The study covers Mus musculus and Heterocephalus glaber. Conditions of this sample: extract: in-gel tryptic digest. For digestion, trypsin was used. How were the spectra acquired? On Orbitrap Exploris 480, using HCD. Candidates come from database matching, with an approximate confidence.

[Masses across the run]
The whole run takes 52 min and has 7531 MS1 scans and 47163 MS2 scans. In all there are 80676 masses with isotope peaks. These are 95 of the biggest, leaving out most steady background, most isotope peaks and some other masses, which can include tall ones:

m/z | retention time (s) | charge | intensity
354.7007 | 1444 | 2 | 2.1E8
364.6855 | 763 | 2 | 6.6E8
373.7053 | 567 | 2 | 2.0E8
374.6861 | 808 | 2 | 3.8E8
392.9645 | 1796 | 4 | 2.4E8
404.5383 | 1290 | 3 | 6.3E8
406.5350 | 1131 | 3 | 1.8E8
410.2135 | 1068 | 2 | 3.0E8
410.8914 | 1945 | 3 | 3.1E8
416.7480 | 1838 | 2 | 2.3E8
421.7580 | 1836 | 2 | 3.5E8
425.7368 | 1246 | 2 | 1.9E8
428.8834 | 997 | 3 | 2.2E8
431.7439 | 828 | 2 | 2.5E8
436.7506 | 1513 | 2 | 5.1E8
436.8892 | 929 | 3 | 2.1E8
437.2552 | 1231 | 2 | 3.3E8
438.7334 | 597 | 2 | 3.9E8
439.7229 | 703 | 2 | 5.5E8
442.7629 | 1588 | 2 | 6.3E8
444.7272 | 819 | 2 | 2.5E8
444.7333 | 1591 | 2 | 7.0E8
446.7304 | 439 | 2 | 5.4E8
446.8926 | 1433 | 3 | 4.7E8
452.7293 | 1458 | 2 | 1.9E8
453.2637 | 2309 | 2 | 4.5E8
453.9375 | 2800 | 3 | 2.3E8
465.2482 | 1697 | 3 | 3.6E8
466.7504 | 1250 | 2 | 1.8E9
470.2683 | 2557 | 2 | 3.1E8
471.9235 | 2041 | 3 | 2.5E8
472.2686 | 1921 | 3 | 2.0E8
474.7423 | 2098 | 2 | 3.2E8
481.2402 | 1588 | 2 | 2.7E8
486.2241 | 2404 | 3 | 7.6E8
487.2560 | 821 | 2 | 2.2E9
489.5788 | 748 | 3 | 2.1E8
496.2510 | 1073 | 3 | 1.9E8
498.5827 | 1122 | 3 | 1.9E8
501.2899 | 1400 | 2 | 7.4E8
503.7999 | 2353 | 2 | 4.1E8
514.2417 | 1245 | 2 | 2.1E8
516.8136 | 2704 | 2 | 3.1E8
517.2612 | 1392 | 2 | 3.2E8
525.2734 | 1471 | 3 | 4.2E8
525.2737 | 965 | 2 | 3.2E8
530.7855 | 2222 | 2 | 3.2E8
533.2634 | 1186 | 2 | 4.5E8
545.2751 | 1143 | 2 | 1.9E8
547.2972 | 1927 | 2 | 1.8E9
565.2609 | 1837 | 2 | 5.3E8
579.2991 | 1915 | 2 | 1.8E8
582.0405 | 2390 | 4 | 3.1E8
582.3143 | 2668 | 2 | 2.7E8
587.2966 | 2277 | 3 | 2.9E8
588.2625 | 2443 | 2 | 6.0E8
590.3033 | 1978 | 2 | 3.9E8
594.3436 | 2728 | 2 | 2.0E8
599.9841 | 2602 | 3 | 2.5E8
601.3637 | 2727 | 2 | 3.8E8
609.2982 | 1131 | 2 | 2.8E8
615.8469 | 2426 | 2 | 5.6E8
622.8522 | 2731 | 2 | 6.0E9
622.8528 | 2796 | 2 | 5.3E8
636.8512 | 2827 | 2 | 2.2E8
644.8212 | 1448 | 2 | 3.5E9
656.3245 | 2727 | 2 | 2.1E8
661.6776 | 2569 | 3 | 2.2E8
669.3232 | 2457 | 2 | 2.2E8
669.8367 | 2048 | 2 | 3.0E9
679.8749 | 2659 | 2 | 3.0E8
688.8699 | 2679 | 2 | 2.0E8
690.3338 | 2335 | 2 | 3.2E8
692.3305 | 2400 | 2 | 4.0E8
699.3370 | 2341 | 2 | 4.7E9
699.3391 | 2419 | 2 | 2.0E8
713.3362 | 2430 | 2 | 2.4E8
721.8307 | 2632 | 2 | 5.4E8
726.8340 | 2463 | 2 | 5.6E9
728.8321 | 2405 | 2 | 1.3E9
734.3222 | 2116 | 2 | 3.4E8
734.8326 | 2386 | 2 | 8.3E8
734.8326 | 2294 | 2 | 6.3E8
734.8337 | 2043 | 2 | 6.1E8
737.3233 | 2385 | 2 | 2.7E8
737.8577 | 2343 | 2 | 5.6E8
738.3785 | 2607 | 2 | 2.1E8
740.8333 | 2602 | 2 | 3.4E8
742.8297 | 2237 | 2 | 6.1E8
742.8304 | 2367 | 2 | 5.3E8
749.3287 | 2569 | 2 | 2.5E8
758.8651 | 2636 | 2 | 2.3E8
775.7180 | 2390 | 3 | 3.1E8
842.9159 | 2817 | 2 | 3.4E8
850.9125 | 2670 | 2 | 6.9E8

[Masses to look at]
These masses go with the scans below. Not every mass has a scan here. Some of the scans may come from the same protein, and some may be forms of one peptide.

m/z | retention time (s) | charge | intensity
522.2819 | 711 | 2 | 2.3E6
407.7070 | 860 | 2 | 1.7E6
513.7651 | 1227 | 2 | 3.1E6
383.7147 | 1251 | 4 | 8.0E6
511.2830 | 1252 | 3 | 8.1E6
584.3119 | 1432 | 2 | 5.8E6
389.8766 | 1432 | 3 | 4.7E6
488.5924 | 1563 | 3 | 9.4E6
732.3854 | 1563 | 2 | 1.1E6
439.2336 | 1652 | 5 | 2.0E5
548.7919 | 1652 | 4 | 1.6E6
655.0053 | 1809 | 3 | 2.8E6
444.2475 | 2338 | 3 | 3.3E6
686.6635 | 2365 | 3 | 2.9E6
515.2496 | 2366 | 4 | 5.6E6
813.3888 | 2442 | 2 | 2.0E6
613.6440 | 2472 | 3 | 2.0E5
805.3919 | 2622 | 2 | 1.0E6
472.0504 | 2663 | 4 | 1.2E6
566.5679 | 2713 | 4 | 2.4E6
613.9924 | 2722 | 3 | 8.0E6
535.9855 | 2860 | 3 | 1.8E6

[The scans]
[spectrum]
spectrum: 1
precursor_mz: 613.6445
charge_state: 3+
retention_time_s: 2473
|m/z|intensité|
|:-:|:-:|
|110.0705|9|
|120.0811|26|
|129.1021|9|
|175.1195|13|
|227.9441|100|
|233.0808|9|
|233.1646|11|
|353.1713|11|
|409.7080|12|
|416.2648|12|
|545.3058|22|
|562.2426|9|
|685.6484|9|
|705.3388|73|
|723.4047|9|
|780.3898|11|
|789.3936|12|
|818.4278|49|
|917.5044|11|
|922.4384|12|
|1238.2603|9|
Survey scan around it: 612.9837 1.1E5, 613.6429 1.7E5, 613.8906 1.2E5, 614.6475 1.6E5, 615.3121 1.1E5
Assignments:
  175.1195 y1
  416.2648 y3
  545.3058 y4
  705.3388 y5
  353.1713 y5^2+
  818.4278 y6
  409.7080 y6^2+
  917.5044 y7
  922.4384 b8
Possible identities:
1. TKMPYTEAVIC[+57.0215]EIQR, fairly high
Source protein: Cytochrome P450 (LOC101716410, A0AAX6QIG1, Heterocephalus glaber)

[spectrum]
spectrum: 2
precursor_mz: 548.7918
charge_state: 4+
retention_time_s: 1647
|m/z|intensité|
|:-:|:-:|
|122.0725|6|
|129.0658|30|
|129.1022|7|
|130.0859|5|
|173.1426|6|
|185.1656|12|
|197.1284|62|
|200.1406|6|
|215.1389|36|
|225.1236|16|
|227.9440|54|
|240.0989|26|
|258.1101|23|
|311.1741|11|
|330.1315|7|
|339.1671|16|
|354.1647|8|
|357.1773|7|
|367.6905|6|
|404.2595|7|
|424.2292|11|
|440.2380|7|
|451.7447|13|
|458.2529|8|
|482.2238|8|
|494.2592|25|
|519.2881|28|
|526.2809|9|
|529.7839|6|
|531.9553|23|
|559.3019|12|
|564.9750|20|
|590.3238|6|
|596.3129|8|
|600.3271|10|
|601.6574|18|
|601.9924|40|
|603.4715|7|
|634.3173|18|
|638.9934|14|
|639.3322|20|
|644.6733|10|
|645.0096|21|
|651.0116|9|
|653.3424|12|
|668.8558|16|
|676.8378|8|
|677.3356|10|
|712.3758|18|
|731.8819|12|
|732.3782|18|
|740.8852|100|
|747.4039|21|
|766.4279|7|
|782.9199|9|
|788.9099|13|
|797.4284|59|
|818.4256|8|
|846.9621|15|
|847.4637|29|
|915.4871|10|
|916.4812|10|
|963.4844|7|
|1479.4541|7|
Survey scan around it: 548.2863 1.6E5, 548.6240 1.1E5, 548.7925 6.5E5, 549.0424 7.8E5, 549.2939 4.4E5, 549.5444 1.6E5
Assignments:
  404.2595 y3
  519.2881 y4
  634.3173 y5
  747.4039 y6
  818.4256 y7
  915.4871 y8
  458.2529 y8^2+
  600.3271 y10^2+
  668.8558 y11^2+
  740.8852 y13^2+
  494.2592 y13^3+
  797.4284 y14^2+
  531.9553 y14^3+
  846.9621 y15^2+
  564.9750 y15^3+
  712.3758 b6
  639.3322 b11^2+
  129.1022 y1-H2O
  130.0859 y1-NH3
  731.8819 y13-H2O^2+
  732.3782 y13-NH3^2+
  788.9099 y14-NH3^2+
  225.1236 b2-H2O
  354.1647 b3-H2O
  482.2238 b4-H2O
  215.1389 a2
  240.0989 internal EQ-H2O
  258.1101 internal EQ
  339.1671 internal EQV-H2O
  357.1773 internal EQV
  847.4637 y15^2+ iso1
Possible identities:
1. EIEQVIGSHRQPALDDRTK, high
Source protein: Cytochrome P450 (LOC101716410, A0AAX6QIG1, Heterocephalus glaber)

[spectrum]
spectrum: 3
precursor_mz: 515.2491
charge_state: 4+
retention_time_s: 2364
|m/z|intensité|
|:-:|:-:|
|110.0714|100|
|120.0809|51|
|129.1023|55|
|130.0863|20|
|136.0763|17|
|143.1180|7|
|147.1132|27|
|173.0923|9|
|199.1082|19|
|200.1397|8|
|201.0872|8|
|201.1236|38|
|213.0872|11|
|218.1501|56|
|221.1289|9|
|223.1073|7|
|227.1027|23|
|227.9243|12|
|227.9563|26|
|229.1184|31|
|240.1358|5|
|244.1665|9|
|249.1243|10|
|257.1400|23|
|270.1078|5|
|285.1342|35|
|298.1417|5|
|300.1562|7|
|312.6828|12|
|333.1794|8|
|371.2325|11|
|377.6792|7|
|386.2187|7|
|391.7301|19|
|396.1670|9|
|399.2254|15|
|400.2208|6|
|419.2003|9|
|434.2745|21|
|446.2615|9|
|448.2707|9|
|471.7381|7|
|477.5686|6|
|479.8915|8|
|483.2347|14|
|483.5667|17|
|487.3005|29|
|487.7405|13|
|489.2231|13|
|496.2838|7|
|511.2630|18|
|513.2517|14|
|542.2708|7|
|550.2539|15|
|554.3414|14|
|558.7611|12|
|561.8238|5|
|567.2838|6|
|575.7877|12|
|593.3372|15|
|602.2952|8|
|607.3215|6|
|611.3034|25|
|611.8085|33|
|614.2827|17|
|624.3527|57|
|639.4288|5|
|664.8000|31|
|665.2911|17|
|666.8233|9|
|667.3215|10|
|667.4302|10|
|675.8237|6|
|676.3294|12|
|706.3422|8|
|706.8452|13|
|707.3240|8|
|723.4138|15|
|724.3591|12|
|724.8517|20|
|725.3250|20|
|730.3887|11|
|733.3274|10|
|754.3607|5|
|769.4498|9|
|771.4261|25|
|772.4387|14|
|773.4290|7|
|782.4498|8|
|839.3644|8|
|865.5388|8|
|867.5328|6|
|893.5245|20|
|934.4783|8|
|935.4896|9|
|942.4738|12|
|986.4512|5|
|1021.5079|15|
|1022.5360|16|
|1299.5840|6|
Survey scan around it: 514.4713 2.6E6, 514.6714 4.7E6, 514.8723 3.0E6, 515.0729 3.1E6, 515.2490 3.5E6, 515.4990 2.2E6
Assignments:
  147.1132 y1
  218.1501 y2
  333.1794 y3
  446.2615 y4
  593.3372 y5
  730.3887 y6
  942.4738 y8
  471.7381 y8^2+
  602.2952 y10^2+
  285.1342 b2
  542.2708 b4
  754.3607 b6
  377.6792 b6^2+
  558.7611 b9^2+
  664.8000 b11^2+
  733.3274 b12^2+
  489.2231 b12^3+
  614.2827 b15^3+
  129.1023 y1-H2O
  130.0863 y1-NH3
  200.1397 y2-H2O
  201.1236 y2-NH3
  396.1670 b3-H2O
  419.2003 b7-H2O^2+
  257.1400 a2
  300.1562 internal LDA
  725.3250 internal PDHFLD
  110.0714 Imm-H
  120.0809 Imm-F
Possible identities:
1. HFEKPDTFNPDHFLDAK, high
Source protein: Cytochrome P450 (LOC101716410, A0AAX6QIG1, Heterocephalus glaber)
Probable second peptide in the scan: VEGLVQRLPEPEAESYFHSRPK/5 at m/z 514.47, with b2 229.1184, y2 244.1665, b4 399.2254, y4 487.3005, y6 771.4261, b7 782.4498

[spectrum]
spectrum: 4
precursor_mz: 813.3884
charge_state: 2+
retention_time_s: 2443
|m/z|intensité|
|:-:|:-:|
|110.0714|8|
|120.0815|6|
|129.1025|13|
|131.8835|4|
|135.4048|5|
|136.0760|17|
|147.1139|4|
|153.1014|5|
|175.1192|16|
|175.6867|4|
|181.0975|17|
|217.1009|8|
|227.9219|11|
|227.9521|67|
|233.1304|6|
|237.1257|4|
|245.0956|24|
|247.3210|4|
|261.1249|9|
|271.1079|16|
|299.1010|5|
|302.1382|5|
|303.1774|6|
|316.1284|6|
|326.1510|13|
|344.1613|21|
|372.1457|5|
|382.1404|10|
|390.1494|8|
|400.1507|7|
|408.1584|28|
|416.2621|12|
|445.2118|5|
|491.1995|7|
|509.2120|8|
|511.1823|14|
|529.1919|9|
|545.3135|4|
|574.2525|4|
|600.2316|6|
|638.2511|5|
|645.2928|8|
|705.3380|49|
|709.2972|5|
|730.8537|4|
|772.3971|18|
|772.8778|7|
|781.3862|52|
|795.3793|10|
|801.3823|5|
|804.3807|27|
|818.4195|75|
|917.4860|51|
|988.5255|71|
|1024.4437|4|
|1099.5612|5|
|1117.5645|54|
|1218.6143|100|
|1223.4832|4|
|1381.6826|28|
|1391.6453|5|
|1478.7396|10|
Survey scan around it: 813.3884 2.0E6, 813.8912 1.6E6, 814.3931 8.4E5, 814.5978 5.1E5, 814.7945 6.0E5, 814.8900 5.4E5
Against scan 1, the neutral mass is about 213.15 Da lighter. The peaks in common include scan 1's y1, y3, y5, y6 and y7.
Assignments:
  175.1192 y1
  303.1774 y2
  416.2621 y3
  705.3380 y5
  818.4195 y6
  917.4860 y7
  988.5255 y8
  1117.5645 y9
  1218.6143 y10
  1381.6826 y11
  1478.7396 y12
  245.0956 b2
  408.1584 b3
  509.2120 b4
  638.2511 b5
  801.3823 y6-NH3
  1099.5612 y9-H2O
  181.0975 b2-CH4SO
  344.1613 b3-CH4SO
  390.1494 b3-H2O
  445.2118 b4-CH4SO
  491.1995 b4-H2O
  574.2525 b5-CH4SO
  645.2928 b6-CH4SO
  217.1009 a2
  781.3862 precursor-CH4SO^2+
  804.3807 precursor-H2O^2+
  233.1304 internal PY-CO
  261.1249 internal PY
  136.0760 Imm-Y
Possible identities:
1. M[+15.9949]PYTEAVIC[+57.0215]EIQR, high
Source protein: Cytochrome P450 (LOC101716410, A0AAX6QIG1, Heterocephalus glaber)

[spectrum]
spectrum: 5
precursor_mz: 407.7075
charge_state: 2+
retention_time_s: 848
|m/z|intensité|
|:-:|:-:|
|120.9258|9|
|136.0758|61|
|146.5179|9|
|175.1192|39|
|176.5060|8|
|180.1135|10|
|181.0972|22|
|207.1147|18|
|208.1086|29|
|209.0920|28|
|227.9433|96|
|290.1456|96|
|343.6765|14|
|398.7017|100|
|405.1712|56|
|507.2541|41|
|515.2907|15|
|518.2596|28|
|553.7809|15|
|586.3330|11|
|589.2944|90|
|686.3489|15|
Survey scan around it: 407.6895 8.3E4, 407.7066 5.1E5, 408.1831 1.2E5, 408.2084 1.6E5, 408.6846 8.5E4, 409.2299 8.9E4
Assignments:
  175.1192 y1
  290.1456 y2
  405.1712 y3
  518.2596 y4
  589.2944 y5
  686.3489 y6
  343.6765 y6^2+
  208.1086 b2-H2O
  209.0920 b2-NH3
  507.2541 b5-H2O
  398.7017 precursor-H2O^2+
Possible identities:
1. QPALDDR, high
Source protein: Cytochrome P450 (LOC101716410, A0AAX6QIG1, Heterocephalus glaber)

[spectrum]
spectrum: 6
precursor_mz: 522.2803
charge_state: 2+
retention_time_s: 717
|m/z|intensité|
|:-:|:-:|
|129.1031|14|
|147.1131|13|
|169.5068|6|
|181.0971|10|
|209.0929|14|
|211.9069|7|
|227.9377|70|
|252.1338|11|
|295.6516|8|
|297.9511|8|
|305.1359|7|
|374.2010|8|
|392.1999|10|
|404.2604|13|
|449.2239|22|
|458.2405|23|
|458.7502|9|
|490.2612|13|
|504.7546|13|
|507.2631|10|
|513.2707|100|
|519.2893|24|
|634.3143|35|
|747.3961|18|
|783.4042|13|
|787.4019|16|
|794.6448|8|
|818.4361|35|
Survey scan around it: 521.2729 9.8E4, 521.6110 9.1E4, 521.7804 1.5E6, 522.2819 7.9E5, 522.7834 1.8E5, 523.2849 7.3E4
Compared with scan 5, the neutral mass is about 229.15 Da heavier. Shifted by that mass: scan 5's y1 to 404.2604 (y3 here), y2 to 519.2893 (y4 here), y3 to 634.3143 (y5 here), y4 to 747.3961 (y6 here), y5 to 818.4361 (y7 here).
Assignments:
  147.1131 y1
  404.2604 y3
  519.2893 y4
  634.3143 y5
  747.3961 y6
  374.2010 y6^2+
  818.4361 y7
  458.2405 y8^2+
  449.2239 b8^2+
  129.1031 y1-H2O
  209.0929 b2-NH3
  507.2631 b5-H2O
  513.2707 precursor-H2O^2+
Possible identities:
1. QPALDDRTK, high
Source protein: Cytochrome P450 (LOC101716410, A0AAX6QIG1, Heterocephalus glaber)

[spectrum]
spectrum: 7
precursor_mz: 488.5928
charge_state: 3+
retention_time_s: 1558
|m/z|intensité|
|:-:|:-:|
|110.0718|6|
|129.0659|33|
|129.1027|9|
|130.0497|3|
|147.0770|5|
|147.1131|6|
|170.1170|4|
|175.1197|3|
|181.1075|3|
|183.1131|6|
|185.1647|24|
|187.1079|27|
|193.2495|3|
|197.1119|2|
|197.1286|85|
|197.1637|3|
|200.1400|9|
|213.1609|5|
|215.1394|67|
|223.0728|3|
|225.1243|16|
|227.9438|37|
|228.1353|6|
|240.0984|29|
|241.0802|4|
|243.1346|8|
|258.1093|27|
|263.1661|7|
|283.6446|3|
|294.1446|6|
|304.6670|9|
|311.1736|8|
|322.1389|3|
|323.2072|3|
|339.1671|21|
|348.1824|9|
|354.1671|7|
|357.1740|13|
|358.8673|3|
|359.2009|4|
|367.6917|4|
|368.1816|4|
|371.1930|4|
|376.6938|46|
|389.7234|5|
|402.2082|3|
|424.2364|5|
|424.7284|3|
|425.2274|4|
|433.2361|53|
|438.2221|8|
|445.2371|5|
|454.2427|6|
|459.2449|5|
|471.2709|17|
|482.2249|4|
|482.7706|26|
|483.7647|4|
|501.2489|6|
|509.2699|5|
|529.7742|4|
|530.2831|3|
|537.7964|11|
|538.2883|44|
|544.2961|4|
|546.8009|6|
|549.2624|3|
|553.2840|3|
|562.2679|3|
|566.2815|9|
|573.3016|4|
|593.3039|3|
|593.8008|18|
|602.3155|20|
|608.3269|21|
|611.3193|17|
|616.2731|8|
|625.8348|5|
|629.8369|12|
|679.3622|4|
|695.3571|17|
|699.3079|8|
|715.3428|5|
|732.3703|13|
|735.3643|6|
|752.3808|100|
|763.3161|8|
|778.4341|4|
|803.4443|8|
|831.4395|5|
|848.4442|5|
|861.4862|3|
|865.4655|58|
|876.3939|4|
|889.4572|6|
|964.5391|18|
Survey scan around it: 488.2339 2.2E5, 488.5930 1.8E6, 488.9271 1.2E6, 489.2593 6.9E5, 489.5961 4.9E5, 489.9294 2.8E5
Against scan 2, the neutral mass is about 728.38 Da lighter. Moved by the same mass, divided by the ion's charge: that scan's y8 to 187.1079 (y2 here), y11^2+ to 304.6670 (y5^2+ here), y13^2+ to 376.6938 (y7^2+ here), y14^2+ to 433.2361 (y8^2+ here), y15^2+ to 482.7706 (y9^2+ here).
Assignments:
  187.1079 y2
  471.2709 y4
  608.3269 y5
  304.6670 y5^2+
  695.3571 y6
  348.1824 y6^2+
  752.3808 y7
  376.6938 y7^2+
  865.4655 y8
  433.2361 y8^2+
  964.5391 y9
  482.7706 y9^2+
  546.8009 y10^2+
  611.3193 y11^2+
  243.1346 b2
  454.2427 y4-NH3
  367.6917 y7-H2O^2+
  368.1816 y7-NH3^2+
  848.4442 y8-NH3
  537.7964 y10-H2O^2+
  538.2883 y10-NH3^2+
  602.3155 y11-H2O^2+
  225.1243 b2-H2O
  354.1671 b3-H2O
  482.2249 b4-H2O
  215.1394 a2
  185.1647 internal VI-CO
  200.1400 internal QV-CO
  213.1609 internal VI
  228.1353 internal QV
  240.0984 internal EQ-H2O
  258.1093 internal EQ
  371.1930 internal IEQ
  438.2221 internal GSHR
  110.0718 Imm-H
Possible identities:
1. EIEQVIGSHRQPA, high
Source protein: Cytochrome P450 (LOC101716410, A0AAX6QIG1, Heterocephalus glaber)

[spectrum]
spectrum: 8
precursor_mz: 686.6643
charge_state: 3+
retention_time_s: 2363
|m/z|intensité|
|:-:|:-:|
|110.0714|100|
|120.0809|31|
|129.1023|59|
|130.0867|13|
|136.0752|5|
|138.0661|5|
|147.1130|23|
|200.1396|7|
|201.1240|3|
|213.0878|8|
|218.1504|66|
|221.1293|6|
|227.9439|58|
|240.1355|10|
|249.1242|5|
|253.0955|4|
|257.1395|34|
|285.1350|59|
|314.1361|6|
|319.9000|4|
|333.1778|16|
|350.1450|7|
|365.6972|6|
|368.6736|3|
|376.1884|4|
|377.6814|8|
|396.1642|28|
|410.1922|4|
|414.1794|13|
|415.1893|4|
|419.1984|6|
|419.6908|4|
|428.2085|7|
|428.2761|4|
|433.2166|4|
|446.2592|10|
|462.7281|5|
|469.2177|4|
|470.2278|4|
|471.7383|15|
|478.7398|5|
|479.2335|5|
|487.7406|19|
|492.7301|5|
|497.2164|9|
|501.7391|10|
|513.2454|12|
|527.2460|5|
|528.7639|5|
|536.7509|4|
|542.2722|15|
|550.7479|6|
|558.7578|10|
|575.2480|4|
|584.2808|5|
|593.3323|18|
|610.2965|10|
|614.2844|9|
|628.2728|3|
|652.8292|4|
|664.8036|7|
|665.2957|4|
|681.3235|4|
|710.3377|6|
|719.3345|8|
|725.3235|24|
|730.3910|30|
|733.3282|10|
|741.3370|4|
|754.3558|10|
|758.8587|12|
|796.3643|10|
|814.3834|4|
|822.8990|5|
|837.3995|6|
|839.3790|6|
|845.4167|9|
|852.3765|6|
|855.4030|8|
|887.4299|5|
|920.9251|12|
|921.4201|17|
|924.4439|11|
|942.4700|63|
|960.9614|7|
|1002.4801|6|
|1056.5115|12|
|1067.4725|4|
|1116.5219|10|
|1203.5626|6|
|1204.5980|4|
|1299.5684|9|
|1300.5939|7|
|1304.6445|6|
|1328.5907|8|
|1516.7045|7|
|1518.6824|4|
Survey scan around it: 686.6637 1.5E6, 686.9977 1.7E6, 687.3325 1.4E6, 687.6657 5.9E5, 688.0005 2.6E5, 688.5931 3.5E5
Same neutral mass as scan 3, in a different charge state and at about the same time. Recurring here: scan 3's y1, y2, y3, y4, y5, y6, y8 and y8^2+.
Assignments:
  147.1130 y1
  218.1504 y2
  333.1778 y3
  446.2592 y4
  593.3323 y5
  730.3910 y6
  365.6972 y6^2+
  845.4167 y7
  942.4700 y8
  471.7383 y8^2+
  1056.5115 y9
  528.7639 y9^2+
  1203.5626 y10
  1304.6445 y11
  652.8292 y11^2+
  710.3377 y12^2+
  1516.7045 y13
  758.8587 y13^2+
  822.8990 y14^2+
  887.4299 y15^2+
  960.9614 y16^2+
  285.1350 b2
  414.1794 b3
  542.2722 b4
  754.3558 b6
  377.6814 b6^2+
  855.4030 b7
  428.2085 b7^2+
  1002.4801 b8
  501.7391 b8^2+
  1116.5219 b9
  558.7578 b9^2+
  1328.5907 b11
  664.8036 b11^2+
  733.3282 b12^2+
  920.9251 b15^2+
  129.1023 y1-H2O
  130.0867 y1-NH3
  200.1396 y2-H2O
  201.1240 y2-NH3
  462.7281 y8-H2O^2+
  814.3834 y14-NH3^2+
  396.1642 b3-H2O
  368.6736 b6-H2O^2+
  837.3995 b7-H2O
  419.1984 b7-H2O^2+
  419.6908 b7-NH3^2+
  492.7301 b8-H2O^2+
  257.1395 a2
  1300.5939 a11
  213.0878 internal PD
  221.1293 internal TF-CO
  249.1242 internal TF
  253.0955 internal DH
  314.1361 internal PDT
  350.1450 internal PDH
  376.1884 internal FLD
  470.2278 internal EKPD
  497.2164 internal PDHF
  513.2454 internal DHFL
  575.2480 internal PDTFN
  610.2965 internal PDHFL
  725.3235 internal PDHFLD
  110.0714 Imm-H
  120.0809 Imm-F
  921.4201 b15^2+ iso1
Possible identities:
1. HFEKPDTFNPDHFLDAK, high
Source protein: Cytochrome P450 (LOC101716410, A0AAX6QIG1, Heterocephalus glaber)

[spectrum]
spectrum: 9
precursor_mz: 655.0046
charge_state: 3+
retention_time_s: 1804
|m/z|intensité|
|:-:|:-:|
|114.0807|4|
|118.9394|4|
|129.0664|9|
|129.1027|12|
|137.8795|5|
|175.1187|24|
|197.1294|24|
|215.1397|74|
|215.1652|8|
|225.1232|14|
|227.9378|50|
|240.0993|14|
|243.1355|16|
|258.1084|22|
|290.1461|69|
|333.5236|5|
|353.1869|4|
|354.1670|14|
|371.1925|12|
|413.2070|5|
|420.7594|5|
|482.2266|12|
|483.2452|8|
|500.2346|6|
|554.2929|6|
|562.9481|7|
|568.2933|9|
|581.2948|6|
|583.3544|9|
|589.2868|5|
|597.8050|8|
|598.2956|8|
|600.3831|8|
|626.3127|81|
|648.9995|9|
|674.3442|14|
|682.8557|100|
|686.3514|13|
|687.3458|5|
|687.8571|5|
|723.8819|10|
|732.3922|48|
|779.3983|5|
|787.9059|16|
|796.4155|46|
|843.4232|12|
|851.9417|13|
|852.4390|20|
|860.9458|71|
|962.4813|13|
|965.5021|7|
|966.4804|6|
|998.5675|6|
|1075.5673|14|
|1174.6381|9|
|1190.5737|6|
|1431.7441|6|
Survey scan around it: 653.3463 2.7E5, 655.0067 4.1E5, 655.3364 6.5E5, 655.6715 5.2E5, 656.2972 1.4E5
Relative to scan 2, the neutral mass is about 229.15 Da lighter. Moved by the same mass, divided by the ion's charge: scan 2's y3 to 175.1187 (y1 here), y4 to 290.1461 (y2 here), y7 to 589.2868 (y5 here), y8 to 686.3514 (y6 here), y11^2+ to 554.2929 (y9^2+ here).
Assignments:
  175.1187 y1
  290.1461 y2
  589.2868 y5
  686.3514 y6
  554.2929 y9^2+
  597.8050 y10^2+
  626.3127 y11^2+
  682.8557 y12^2+
  732.3922 y13^2+
  796.4155 y14^2+
  860.9458 y15^2+
  243.1355 b2
  500.2346 b4
  687.8571 b12^2+
  674.3442 y12-NH3^2+
  723.8819 y13-NH3^2+
  787.9059 y14-NH3^2+
  851.9417 y15-H2O^2+
  852.4390 y15-NH3^2+
  225.1232 b2-H2O
  354.1670 b3-H2O
  482.2266 b4-H2O
  581.2948 b5-H2O
  215.1397 a2
  648.9995 precursor-H2O^3+
  240.0993 internal EQ-H2O
  258.1084 internal EQ
  371.1925 internal IEQ
Possible identities:
1. EIEQVIGSHRQPALDDR, high
Source protein: Cytochrome P450 (LOC101716410, A0AAX6QIG1, Heterocephalus glaber)

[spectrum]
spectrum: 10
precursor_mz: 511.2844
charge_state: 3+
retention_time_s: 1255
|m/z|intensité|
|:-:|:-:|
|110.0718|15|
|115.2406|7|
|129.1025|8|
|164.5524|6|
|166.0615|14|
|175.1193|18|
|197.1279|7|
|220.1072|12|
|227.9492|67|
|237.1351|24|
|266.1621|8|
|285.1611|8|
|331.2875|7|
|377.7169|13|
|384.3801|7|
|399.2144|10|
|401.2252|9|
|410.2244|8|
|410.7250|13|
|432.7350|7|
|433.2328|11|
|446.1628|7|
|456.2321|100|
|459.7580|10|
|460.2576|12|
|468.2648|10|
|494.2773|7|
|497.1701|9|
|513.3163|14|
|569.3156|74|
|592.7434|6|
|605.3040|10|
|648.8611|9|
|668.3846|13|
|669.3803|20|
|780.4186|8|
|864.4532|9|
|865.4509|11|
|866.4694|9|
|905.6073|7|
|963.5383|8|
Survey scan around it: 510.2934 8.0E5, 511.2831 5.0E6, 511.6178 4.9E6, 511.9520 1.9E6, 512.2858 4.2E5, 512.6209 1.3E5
Assignments:
  175.1193 y1
  399.2144 y3
  456.2321 y4
  569.3156 y5
  285.1611 y5^2+
  668.3846 y6
  237.1351 b2
  494.2773 b4
  864.4532 b7
  432.7350 b7^2+
  963.5383 b8
  220.1072 y4-NH3^2+
  266.1621 internal HK
  110.0718 Imm-H
Possible identities:
1. VHKEIEQVIGSHR, high
Source protein: Cytochrome P450 (LOC101716410, A0AAX6QIG1, Heterocephalus glaber)

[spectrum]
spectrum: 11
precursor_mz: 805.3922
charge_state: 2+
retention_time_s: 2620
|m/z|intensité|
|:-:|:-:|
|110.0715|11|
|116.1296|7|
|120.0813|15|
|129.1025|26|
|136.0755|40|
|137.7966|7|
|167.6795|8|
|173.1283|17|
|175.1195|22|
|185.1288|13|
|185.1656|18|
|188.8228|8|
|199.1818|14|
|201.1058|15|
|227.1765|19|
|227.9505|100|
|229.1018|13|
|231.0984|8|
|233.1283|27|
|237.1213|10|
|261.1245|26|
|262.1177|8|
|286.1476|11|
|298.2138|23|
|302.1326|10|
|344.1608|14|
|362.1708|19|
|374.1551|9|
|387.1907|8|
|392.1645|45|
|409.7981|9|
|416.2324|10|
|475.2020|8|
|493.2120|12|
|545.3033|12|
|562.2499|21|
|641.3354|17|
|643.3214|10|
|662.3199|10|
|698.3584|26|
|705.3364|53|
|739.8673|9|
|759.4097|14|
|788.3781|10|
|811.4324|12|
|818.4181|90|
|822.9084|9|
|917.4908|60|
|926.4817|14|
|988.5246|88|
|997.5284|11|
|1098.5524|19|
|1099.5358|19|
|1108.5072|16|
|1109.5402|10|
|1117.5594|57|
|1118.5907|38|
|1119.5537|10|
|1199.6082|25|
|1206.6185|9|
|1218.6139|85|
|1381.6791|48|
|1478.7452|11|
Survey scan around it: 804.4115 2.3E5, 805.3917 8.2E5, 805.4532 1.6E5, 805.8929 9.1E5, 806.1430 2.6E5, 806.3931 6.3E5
Against scan 4, this peptide measures about 15.99 Da lighter. The peaks in common include that scan's y5, y6, y7, y8, y9, y10, y11 and y12. Shifted by that mass: scan 4's b2 to 229.1018, b3 to 392.1645, b4 to 493.2120.
Assignments:
  175.1195 y1
  545.3033 y4
  705.3364 y5
  818.4181 y6
  917.4908 y7
  988.5246 y8
  1117.5594 y9
  1218.6139 y10
  1381.6791 y11
  1478.7452 y12
  739.8673 y12^2+
  229.1018 b2
  392.1645 b3
  493.2120 b4
  286.1476 y2-NH3
  374.1551 b3-H2O
  475.2020 b4-H2O
  201.1058 a2
  231.0984 internal TE
  233.1283 internal PY-CO
  261.1245 internal PY
  302.1326 internal TEA
  344.1608 internal PYT-H2O
  362.1708 internal PYT
  562.2499 internal PYTEA
  136.0755 Imm-Y
Possible identities:
1. MPYTEAVIC[+57.0215]EIQR, high
Source protein: Cytochrome P450 (LOC101716410, A0AAX6QIG1, Heterocephalus glaber)

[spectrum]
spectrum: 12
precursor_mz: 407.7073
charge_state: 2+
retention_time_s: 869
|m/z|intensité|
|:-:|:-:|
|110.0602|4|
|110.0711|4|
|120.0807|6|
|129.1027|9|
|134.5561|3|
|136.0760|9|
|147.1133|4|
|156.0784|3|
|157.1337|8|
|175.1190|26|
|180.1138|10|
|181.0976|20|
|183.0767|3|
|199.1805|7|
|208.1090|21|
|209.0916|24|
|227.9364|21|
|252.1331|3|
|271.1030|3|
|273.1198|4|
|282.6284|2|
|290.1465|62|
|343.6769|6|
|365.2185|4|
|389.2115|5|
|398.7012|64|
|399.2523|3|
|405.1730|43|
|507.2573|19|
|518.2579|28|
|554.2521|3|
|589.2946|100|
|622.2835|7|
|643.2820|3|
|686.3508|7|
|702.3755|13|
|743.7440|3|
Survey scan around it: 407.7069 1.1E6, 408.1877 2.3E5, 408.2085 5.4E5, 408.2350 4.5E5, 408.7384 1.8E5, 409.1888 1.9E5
Same precursor as scan 5 and at about the same time. Shared peaks include that scan's y1, y2, y3, y4, y5, y6 and y6^2+.
Assignments:
  175.1190 y1
  290.1465 y2
  405.1730 y3
  518.2579 y4
  589.2946 y5
  686.3508 y6
  343.6769 y6^2+
  273.1198 y2-NH3
  208.1090 b2-H2O
  209.0916 b2-NH3
  507.2573 b5-H2O
  622.2835 b6-H2O
  398.7012 precursor-H2O^2+
Possible identities:
1. QPALDDR, high
Source protein: Cytochrome P450 (LOC101716410, A0AAX6QIG1, Heterocephalus glaber)

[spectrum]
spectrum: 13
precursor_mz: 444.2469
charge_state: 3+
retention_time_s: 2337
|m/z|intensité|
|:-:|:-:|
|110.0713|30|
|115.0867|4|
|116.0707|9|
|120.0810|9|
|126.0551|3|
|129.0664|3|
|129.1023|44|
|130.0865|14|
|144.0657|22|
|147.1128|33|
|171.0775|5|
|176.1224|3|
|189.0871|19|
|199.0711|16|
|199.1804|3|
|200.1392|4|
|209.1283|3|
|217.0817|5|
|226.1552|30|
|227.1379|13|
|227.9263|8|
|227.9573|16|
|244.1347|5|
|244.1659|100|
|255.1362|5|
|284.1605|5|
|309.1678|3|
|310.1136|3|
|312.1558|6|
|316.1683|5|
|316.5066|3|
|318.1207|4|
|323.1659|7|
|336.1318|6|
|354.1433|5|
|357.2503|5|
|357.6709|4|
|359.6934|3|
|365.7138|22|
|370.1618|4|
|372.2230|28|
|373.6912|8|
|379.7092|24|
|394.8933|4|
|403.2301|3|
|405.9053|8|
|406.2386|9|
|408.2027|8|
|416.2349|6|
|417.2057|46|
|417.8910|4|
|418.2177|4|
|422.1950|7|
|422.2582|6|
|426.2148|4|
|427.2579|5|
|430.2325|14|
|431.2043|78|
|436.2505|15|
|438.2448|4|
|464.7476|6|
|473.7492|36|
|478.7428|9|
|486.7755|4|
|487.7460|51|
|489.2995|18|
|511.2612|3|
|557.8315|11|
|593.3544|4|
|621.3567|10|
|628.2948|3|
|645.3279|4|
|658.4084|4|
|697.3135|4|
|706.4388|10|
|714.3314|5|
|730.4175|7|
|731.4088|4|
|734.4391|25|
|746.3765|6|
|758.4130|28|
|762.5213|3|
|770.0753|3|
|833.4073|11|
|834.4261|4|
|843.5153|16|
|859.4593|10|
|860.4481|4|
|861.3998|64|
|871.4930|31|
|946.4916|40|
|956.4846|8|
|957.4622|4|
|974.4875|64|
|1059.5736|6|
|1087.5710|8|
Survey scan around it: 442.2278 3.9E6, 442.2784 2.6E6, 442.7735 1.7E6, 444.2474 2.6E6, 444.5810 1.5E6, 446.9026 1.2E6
Assignments:
  147.1128 y1
  244.1659 y2
  357.2503 y3
  489.2995 y8^2+
  557.8315 y9^2+
  372.2230 y9^3+
  405.9053 y10^3+
  217.0817 b2
  354.1433 b3
  714.3314 b6
  357.6709 b6^2+
  861.3998 b7
  431.2043 b7^2+
  974.4875 b8
  487.7460 b8^2+
  1087.5710 b9
  129.1023 y1-H2O
  130.0865 y1-NH3
  226.1552 y2-H2O
  227.1379 y2-NH3
  199.0711 b2-H2O
  336.1318 b3-H2O
  697.3135 b6-NH3
  422.1950 b7-H2O^2+
  956.4846 b8-H2O
  957.4622 b8-NH3
  478.7428 b8-H2O^2+
  189.0871 a2
  833.4073 a7
  946.4916 a8
  1059.5736 a9
  438.2448 precursor-H2O^3+
  110.0713 Imm-H
  120.0810 Imm-F
  406.2386 y10^3+ iso1
Possible identities:
1. DTHFRGFIIPK, high
Source protein: Cytochrome P450 (LOC101716410, A0AAX6QIG1, Heterocephalus glaber)

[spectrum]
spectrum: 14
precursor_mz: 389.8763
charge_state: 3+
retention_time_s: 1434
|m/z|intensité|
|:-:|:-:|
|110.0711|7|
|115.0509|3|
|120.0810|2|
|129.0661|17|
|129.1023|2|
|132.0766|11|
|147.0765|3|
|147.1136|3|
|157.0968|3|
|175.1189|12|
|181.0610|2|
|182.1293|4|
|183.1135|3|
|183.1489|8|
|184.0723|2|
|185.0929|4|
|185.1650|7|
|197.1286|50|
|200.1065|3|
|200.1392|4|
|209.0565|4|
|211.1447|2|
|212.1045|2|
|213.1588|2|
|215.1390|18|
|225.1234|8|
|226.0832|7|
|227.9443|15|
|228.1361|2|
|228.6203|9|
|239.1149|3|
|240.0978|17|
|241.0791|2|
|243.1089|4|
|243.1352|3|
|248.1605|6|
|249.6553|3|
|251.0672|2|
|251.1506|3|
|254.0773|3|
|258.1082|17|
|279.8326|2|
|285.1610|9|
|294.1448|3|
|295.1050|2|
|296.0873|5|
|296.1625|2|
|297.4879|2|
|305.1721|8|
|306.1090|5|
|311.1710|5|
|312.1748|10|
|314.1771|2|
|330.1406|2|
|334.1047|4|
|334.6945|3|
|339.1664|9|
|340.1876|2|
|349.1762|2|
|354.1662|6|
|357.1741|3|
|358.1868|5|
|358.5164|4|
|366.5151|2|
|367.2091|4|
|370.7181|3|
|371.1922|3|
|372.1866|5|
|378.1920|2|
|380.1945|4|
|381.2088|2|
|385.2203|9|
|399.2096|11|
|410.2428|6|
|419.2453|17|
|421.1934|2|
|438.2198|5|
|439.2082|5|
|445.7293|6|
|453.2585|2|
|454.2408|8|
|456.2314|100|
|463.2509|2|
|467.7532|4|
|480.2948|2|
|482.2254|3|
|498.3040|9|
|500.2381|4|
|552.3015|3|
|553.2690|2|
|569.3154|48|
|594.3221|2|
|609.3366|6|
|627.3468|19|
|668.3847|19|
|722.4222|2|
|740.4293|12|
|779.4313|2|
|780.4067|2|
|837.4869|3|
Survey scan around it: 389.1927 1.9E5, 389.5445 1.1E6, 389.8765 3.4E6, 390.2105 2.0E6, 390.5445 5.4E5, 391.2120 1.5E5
Against scan 7, the neutral mass is about 296.15 Da lighter. The peaks in common include that scan's b2. Shifted by that mass, divided by the ion's charge: scan 7's y4 to 175.1189 (y1 here), y5 to 312.1748 (y2 here), y6 to 399.2096 (y3 here), y6^2+ to 200.1065 (y3^2+ here), y7 to 456.2314 (y4 here).
Assignments:
  175.1189 y1
  312.1748 y2
  399.2096 y3
  200.1065 y3^2+
  456.2314 y4
  228.6203 y4^2+
  569.3154 y5
  285.1610 y5^2+
  668.3847 y6
  334.6945 y6^2+
  463.2509 y8^2+
  243.1352 b2
  500.2381 b4
  438.2198 y4-H2O
  439.2082 y4-NH3
  779.4313 y7-NH3
  454.2408 y8-H2O^2+
  225.1234 b2-H2O
  354.1662 b3-H2O
  482.2254 b4-H2O
  215.1390 a2
  185.1650 internal VI-CO
  200.1392 internal QV-CO
  213.1588 internal VI
  228.1361 internal QV
  240.0978 internal EQ-H2O
  258.1082 internal EQ
  339.1664 internal EQV-H2O
  357.1741 internal EQV
  371.1922 internal IEQ
  110.0711 Imm-H
Possible identities:
1. EIEQVIGSHR, high
Source protein: Cytochrome P450 (LOC101716410, A0AAX6QIG1, Heterocephalus glaber)

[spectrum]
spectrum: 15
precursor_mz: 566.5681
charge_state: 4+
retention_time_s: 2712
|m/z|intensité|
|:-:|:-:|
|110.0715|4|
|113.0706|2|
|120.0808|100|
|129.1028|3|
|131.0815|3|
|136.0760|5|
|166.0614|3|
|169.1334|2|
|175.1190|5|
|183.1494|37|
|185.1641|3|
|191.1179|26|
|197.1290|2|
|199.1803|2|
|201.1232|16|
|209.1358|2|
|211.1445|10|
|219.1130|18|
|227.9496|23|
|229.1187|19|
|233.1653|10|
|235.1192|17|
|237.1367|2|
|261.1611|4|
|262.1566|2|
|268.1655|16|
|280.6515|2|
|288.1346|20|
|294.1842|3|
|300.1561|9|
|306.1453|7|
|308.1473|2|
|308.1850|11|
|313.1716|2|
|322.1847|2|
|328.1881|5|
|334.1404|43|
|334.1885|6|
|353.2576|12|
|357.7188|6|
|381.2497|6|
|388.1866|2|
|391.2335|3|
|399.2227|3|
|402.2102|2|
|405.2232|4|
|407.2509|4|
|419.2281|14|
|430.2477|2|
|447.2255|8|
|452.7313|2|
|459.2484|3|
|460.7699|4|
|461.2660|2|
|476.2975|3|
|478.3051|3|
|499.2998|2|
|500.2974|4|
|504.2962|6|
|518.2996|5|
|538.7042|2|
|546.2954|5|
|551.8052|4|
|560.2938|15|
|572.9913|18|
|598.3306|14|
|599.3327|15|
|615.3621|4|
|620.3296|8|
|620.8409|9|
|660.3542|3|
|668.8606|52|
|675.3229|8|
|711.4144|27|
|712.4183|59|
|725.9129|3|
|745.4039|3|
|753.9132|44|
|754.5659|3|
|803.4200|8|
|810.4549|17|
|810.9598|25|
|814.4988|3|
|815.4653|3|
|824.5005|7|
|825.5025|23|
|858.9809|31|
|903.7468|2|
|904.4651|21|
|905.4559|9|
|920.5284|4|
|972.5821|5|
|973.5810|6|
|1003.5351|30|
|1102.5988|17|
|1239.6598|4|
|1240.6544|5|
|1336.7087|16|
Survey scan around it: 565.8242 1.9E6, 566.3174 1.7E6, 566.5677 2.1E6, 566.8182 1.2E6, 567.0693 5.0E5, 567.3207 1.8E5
Assignments:
  175.1190 y1
  322.1847 y2
  459.2484 y3
  560.2938 y4
  280.6515 y4^2+
  675.3229 y5
  803.4200 y6
  402.2102 y6^2+
  904.4651 y7
  452.7313 y7^2+
  1003.5351 y8
  1102.5988 y9
  551.8052 y9^2+
  1239.6598 y10
  620.3296 y10^2+
  1336.7087 y11
  668.8606 y11^2+
  753.9132 y13^2+
  810.4549 y14^2+
  858.9809 y15^2+
  572.9913 y15^3+
  219.1130 b2
  334.1404 b3
  447.2255 b4
  546.2954 b5
  660.3542 y11-NH3^2+
  745.4039 y13-NH3^2+
  191.1179 a2
  306.1453 a3
  419.2281 a4
  518.2996 a5
  169.1334 internal VP-CO
  183.1494 internal PI-CO
  197.1290 internal VP
  201.1232 internal VT
  211.1445 internal PI
  229.1187 internal DL
  235.1192 internal PH
  237.1367 internal HV
  268.1655 internal PIG
  300.1561 internal ADL
  328.1881 internal DLV
  334.1885 internal PHV
  381.2497 internal PIGL
  399.2227 internal ADLV
  405.2232 internal GLPH
  478.3051 internal PIGLP
  615.3621 internal PIGLPH
  110.0715 Imm-H
  120.0808 Imm-F
  810.9598 y14^2+ iso1
  1240.6544 y10 iso1
Possible identities:
1. FADLVPIGLPHVVTKDTHFR isolated at M+1, high
Source protein: Cytochrome P450 (LOC101716410, A0AAX6QIG1, Heterocephalus glaber)

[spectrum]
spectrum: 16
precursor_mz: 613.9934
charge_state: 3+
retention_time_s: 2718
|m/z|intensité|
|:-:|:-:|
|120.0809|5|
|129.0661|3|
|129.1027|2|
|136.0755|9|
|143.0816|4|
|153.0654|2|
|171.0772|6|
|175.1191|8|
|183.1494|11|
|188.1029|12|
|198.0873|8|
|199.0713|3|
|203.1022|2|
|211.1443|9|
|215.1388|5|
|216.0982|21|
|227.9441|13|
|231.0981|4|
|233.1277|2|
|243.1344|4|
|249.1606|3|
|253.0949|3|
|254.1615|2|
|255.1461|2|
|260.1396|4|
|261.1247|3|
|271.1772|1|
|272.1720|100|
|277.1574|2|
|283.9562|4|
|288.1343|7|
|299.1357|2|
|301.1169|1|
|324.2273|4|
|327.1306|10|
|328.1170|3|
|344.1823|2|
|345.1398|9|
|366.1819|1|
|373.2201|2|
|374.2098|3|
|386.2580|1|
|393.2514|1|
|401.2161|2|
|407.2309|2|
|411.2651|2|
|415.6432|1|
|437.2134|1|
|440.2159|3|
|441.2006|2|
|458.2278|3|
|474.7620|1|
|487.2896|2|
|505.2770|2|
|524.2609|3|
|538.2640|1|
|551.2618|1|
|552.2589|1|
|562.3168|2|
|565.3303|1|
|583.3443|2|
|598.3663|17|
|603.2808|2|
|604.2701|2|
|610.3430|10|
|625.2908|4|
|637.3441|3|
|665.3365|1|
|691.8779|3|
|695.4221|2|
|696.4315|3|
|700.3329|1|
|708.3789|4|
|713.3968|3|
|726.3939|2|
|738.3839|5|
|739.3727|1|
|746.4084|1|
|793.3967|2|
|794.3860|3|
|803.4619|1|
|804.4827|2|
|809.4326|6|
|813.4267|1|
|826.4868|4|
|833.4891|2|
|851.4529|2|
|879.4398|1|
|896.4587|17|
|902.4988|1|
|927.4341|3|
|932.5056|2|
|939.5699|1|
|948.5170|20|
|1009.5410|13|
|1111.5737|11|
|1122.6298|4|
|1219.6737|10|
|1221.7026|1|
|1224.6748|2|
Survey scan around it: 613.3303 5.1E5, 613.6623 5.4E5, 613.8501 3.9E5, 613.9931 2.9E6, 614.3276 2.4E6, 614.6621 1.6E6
Assignments:
  175.1191 y1
  272.1720 y2
  524.2609 y4
  637.3441 y5
  708.3789 y6
  809.4326 y7
  896.4587 y8
  1009.5410 y9
  505.2770 y9^2+
  1122.6298 y10
  1219.6737 y11
  610.3430 y11^2+
  691.8779 y12^2+
  216.0982 b2
  345.1398 b3
  458.2278 b4
  254.1615 y2-H2O
  255.1461 y2-NH3
  879.4398 y8-NH3
  198.0873 b2-H2O
  199.0713 b2-NH3
  327.1306 b3-H2O
  328.1170 b3-NH3
  440.2159 b4-H2O
  441.2006 b4-NH3
  603.2808 b5-H2O
  604.2701 b5-NH3
  700.3329 b6-H2O
  813.4267 b7-H2O
  188.1029 a2
  183.1494 internal PI-CO
  203.1022 internal TE-CO
  211.1443 internal PI
  215.1388 internal EI-CO
  231.0981 internal TE
  233.1277 internal YP-CO
  243.1344 internal EI
  249.1606 internal IY-CO
  253.0949 internal HD
  261.1247 internal YP
  277.1574 internal IY
  324.2273 internal PIL
  344.1823 internal TEI
  374.2098 internal IYP
  437.2134 internal ALHD
  487.2896 internal IYPI
  583.3443 internal PILSTA
  136.0755 Imm-Y
Possible identities:
1. NTEIYPILSTALHDPR, high
Source protein: Cytochrome P450 (LOC101716410, A0AAX6QIG1, Heterocephalus glaber)

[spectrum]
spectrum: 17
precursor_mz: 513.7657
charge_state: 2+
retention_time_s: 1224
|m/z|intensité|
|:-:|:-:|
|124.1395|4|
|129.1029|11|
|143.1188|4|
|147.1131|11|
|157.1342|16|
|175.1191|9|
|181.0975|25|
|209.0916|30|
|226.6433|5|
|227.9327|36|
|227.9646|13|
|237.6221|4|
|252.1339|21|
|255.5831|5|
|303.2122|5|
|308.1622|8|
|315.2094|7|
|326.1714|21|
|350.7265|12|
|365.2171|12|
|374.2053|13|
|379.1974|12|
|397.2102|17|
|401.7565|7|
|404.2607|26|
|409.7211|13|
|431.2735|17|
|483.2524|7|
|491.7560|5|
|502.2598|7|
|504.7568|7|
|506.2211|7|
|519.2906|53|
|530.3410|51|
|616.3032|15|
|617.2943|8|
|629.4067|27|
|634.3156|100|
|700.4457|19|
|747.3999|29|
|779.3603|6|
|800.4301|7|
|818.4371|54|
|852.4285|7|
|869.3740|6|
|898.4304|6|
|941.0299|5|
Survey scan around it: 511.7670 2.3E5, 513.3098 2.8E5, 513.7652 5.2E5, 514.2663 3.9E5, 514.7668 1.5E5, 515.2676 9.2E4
Against scan 6, the neutral mass is about 17.03 Da lighter. Shared peaks include scan 6's y1, y3, y4, y5, y6, y6^2+ and y7.
Assignments:
  147.1131 y1
  404.2607 y3
  519.2906 y4
  634.3156 y5
  747.3999 y6
  374.2053 y6^2+
  818.4371 y7
  409.7211 y7^2+
  209.0916 b2
  779.3603 b7
  129.1029 y1-H2O
  502.2598 y4-NH3
  616.3032 y5-H2O
  617.2943 y5-NH3
  800.4301 y7-H2O
  181.0975 a2
  252.1339 a3
  504.7568 precursor-H2O^2+
  397.2102 internal PALD
Possible identities:
1. [-17.0265]-QPALDDRTK, high
Source protein: Cytochrome P450 (LOC101716410, A0AAX6QIG1, Heterocephalus glaber)

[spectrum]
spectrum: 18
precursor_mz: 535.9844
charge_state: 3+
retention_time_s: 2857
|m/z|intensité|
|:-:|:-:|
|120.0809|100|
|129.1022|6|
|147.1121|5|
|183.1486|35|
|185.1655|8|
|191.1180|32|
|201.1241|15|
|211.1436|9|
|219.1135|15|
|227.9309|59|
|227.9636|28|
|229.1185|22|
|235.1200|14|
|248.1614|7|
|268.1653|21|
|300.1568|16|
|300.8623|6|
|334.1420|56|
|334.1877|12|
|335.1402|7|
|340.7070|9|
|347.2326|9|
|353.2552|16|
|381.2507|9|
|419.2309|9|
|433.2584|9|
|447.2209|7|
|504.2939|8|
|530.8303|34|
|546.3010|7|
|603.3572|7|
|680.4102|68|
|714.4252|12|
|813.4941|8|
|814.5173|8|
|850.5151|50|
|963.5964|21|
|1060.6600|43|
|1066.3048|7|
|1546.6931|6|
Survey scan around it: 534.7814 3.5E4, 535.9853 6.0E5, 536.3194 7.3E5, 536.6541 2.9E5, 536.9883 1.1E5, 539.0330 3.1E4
Assignments:
  147.1121 y1
  248.1614 y2
  347.2326 y3
  680.4102 y6
  340.7070 y6^2+
  850.5151 y8
  963.5964 y9
  1060.6600 y10
  530.8303 y10^2+
  219.1135 b2
  334.1420 b3
  447.2209 b4
  546.3010 b5
  129.1022 y1-H2O
  191.1180 a2
  419.2309 a4
  183.1486 internal PI-CO
  201.1241 internal VT
  211.1436 internal PI
  229.1185 internal DL
  235.1200 internal PH
  268.1653 internal PIG
  300.1568 internal ADL
  334.1877 internal PHV
  381.2507 internal PIGL
  433.2584 internal PHVV
  120.0809 Imm-F
Possible identities:
1. FADLVPIGLPHVVTK, high
Source protein: Cytochrome P450 (LOC101716410, A0AAX6QIG1, Heterocephalus glaber)

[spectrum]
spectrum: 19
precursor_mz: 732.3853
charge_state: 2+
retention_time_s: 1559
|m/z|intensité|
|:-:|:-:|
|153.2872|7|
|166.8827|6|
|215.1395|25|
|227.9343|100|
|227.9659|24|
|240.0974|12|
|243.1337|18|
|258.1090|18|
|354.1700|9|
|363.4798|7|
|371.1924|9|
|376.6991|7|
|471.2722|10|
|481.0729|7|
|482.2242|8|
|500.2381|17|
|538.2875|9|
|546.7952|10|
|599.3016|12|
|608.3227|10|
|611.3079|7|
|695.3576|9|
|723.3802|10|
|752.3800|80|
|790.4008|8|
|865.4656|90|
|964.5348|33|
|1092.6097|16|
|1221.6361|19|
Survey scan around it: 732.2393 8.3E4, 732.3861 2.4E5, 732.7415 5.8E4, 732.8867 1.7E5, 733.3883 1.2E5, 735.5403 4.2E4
Same neutral mass as scan 7, in a different charge state and at about the same time. The peaks in common include scan 7's y4, y5, y6, y7, y7^2+, y8, y9 and y10^2+.
Assignments:
  471.2722 y4
  608.3227 y5
  695.3576 y6
  752.3800 y7
  376.6991 y7^2+
  865.4656 y8
  964.5348 y9
  1092.6097 y10
  546.7952 y10^2+
  1221.6361 y11
  243.1337 b2
  500.2381 b4
  599.3016 b5
  538.2875 y10-NH3^2+
  354.1700 b3-H2O
  482.2242 b4-H2O
  215.1395 a2
  723.3802 precursor-H2O^2+
  240.0974 internal EQ-H2O
  258.1090 internal EQ
  371.1924 internal IEQ
Possible identities:
1. EIEQVIGSHRQPA, high
Source protein: Cytochrome P450 (LOC101716410, A0AAX6QIG1, Heterocephalus glaber)

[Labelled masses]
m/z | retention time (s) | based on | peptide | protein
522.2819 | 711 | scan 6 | QPALDDRTK | Cytochrome P450 (A0AAX6QIG1)
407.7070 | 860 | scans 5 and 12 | QPALDDR | Cytochrome P450 (A0AAX6QIG1)
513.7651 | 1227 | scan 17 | [-17.0265]-QPALDDRTK | Cytochrome P450 (A0AAX6QIG1)
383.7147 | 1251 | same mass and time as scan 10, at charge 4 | VHKEIEQVIGSHR | Cytochrome P450 (A0AAX6QIG1)
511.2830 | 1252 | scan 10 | VHKEIEQVIGSHR | Cytochrome P450 (A0AAX6QIG1)
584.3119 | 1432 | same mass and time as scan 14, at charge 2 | EIEQVIGSHR | Cytochrome P450 (A0AAX6QIG1)
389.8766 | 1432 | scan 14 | EIEQVIGSHR | Cytochrome P450 (A0AAX6QIG1)
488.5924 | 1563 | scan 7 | EIEQVIGSHRQPA | Cytochrome P450 (A0AAX6QIG1)
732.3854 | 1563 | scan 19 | EIEQVIGSHRQPA | Cytochrome P450 (A0AAX6QIG1)
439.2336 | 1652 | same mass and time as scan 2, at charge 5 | EIEQVIGSHRQPALDDRTK | Cytochrome P450 (A0AAX6QIG1)
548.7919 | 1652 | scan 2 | EIEQVIGSHRQPALDDRTK | Cytochrome P450 (A0AAX6QIG1)
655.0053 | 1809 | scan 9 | EIEQVIGSHRQPALDDR | Cytochrome P450 (A0AAX6QIG1)
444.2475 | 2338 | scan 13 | DTHFRGFIIPK | Cytochrome P450 (A0AAX6QIG1)
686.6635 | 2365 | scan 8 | HFEKPDTFNPDHFLDAK | Cytochrome P450 (A0AAX6QIG1)
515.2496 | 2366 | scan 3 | HFEKPDTFNPDHFLDAK | Cytochrome P450 (A0AAX6QIG1)
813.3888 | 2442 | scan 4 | M[+15.9949]PYTEAVIC[+57.0215]EIQR | Cytochrome P450 (A0AAX6QIG1)
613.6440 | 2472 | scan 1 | TKMPYTEAVIC[+57.0215]EIQR | Cytochrome P450 (A0AAX6QIG1)
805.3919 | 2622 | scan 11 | MPYTEAVIC[+57.0215]EIQR | Cytochrome P450 (A0AAX6QIG1)
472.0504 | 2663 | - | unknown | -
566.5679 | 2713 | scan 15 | FADLVPIGLPHVVTKDTHFR isolated at M+1 | Cytochrome P450 (A0AAX6QIG1)
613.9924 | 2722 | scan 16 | NTEIYPILSTALHDPR | Cytochrome P450 (A0AAX6QIG1)
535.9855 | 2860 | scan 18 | FADLVPIGLPHVVTK | Cytochrome P450 (A0AAX6QIG1)

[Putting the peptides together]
- Scans 1, 2, 3, 4, 5, 6, 7, 8, 9, 10, 11, 12, 13, 14, 15, 16, 17, 18 and 19: 14 peptides of Cytochrome P450 (LOC101716410, A0AAX6QIG1, Heterocephalus glaber). These scans cover residues 328-421 of its 455 residues.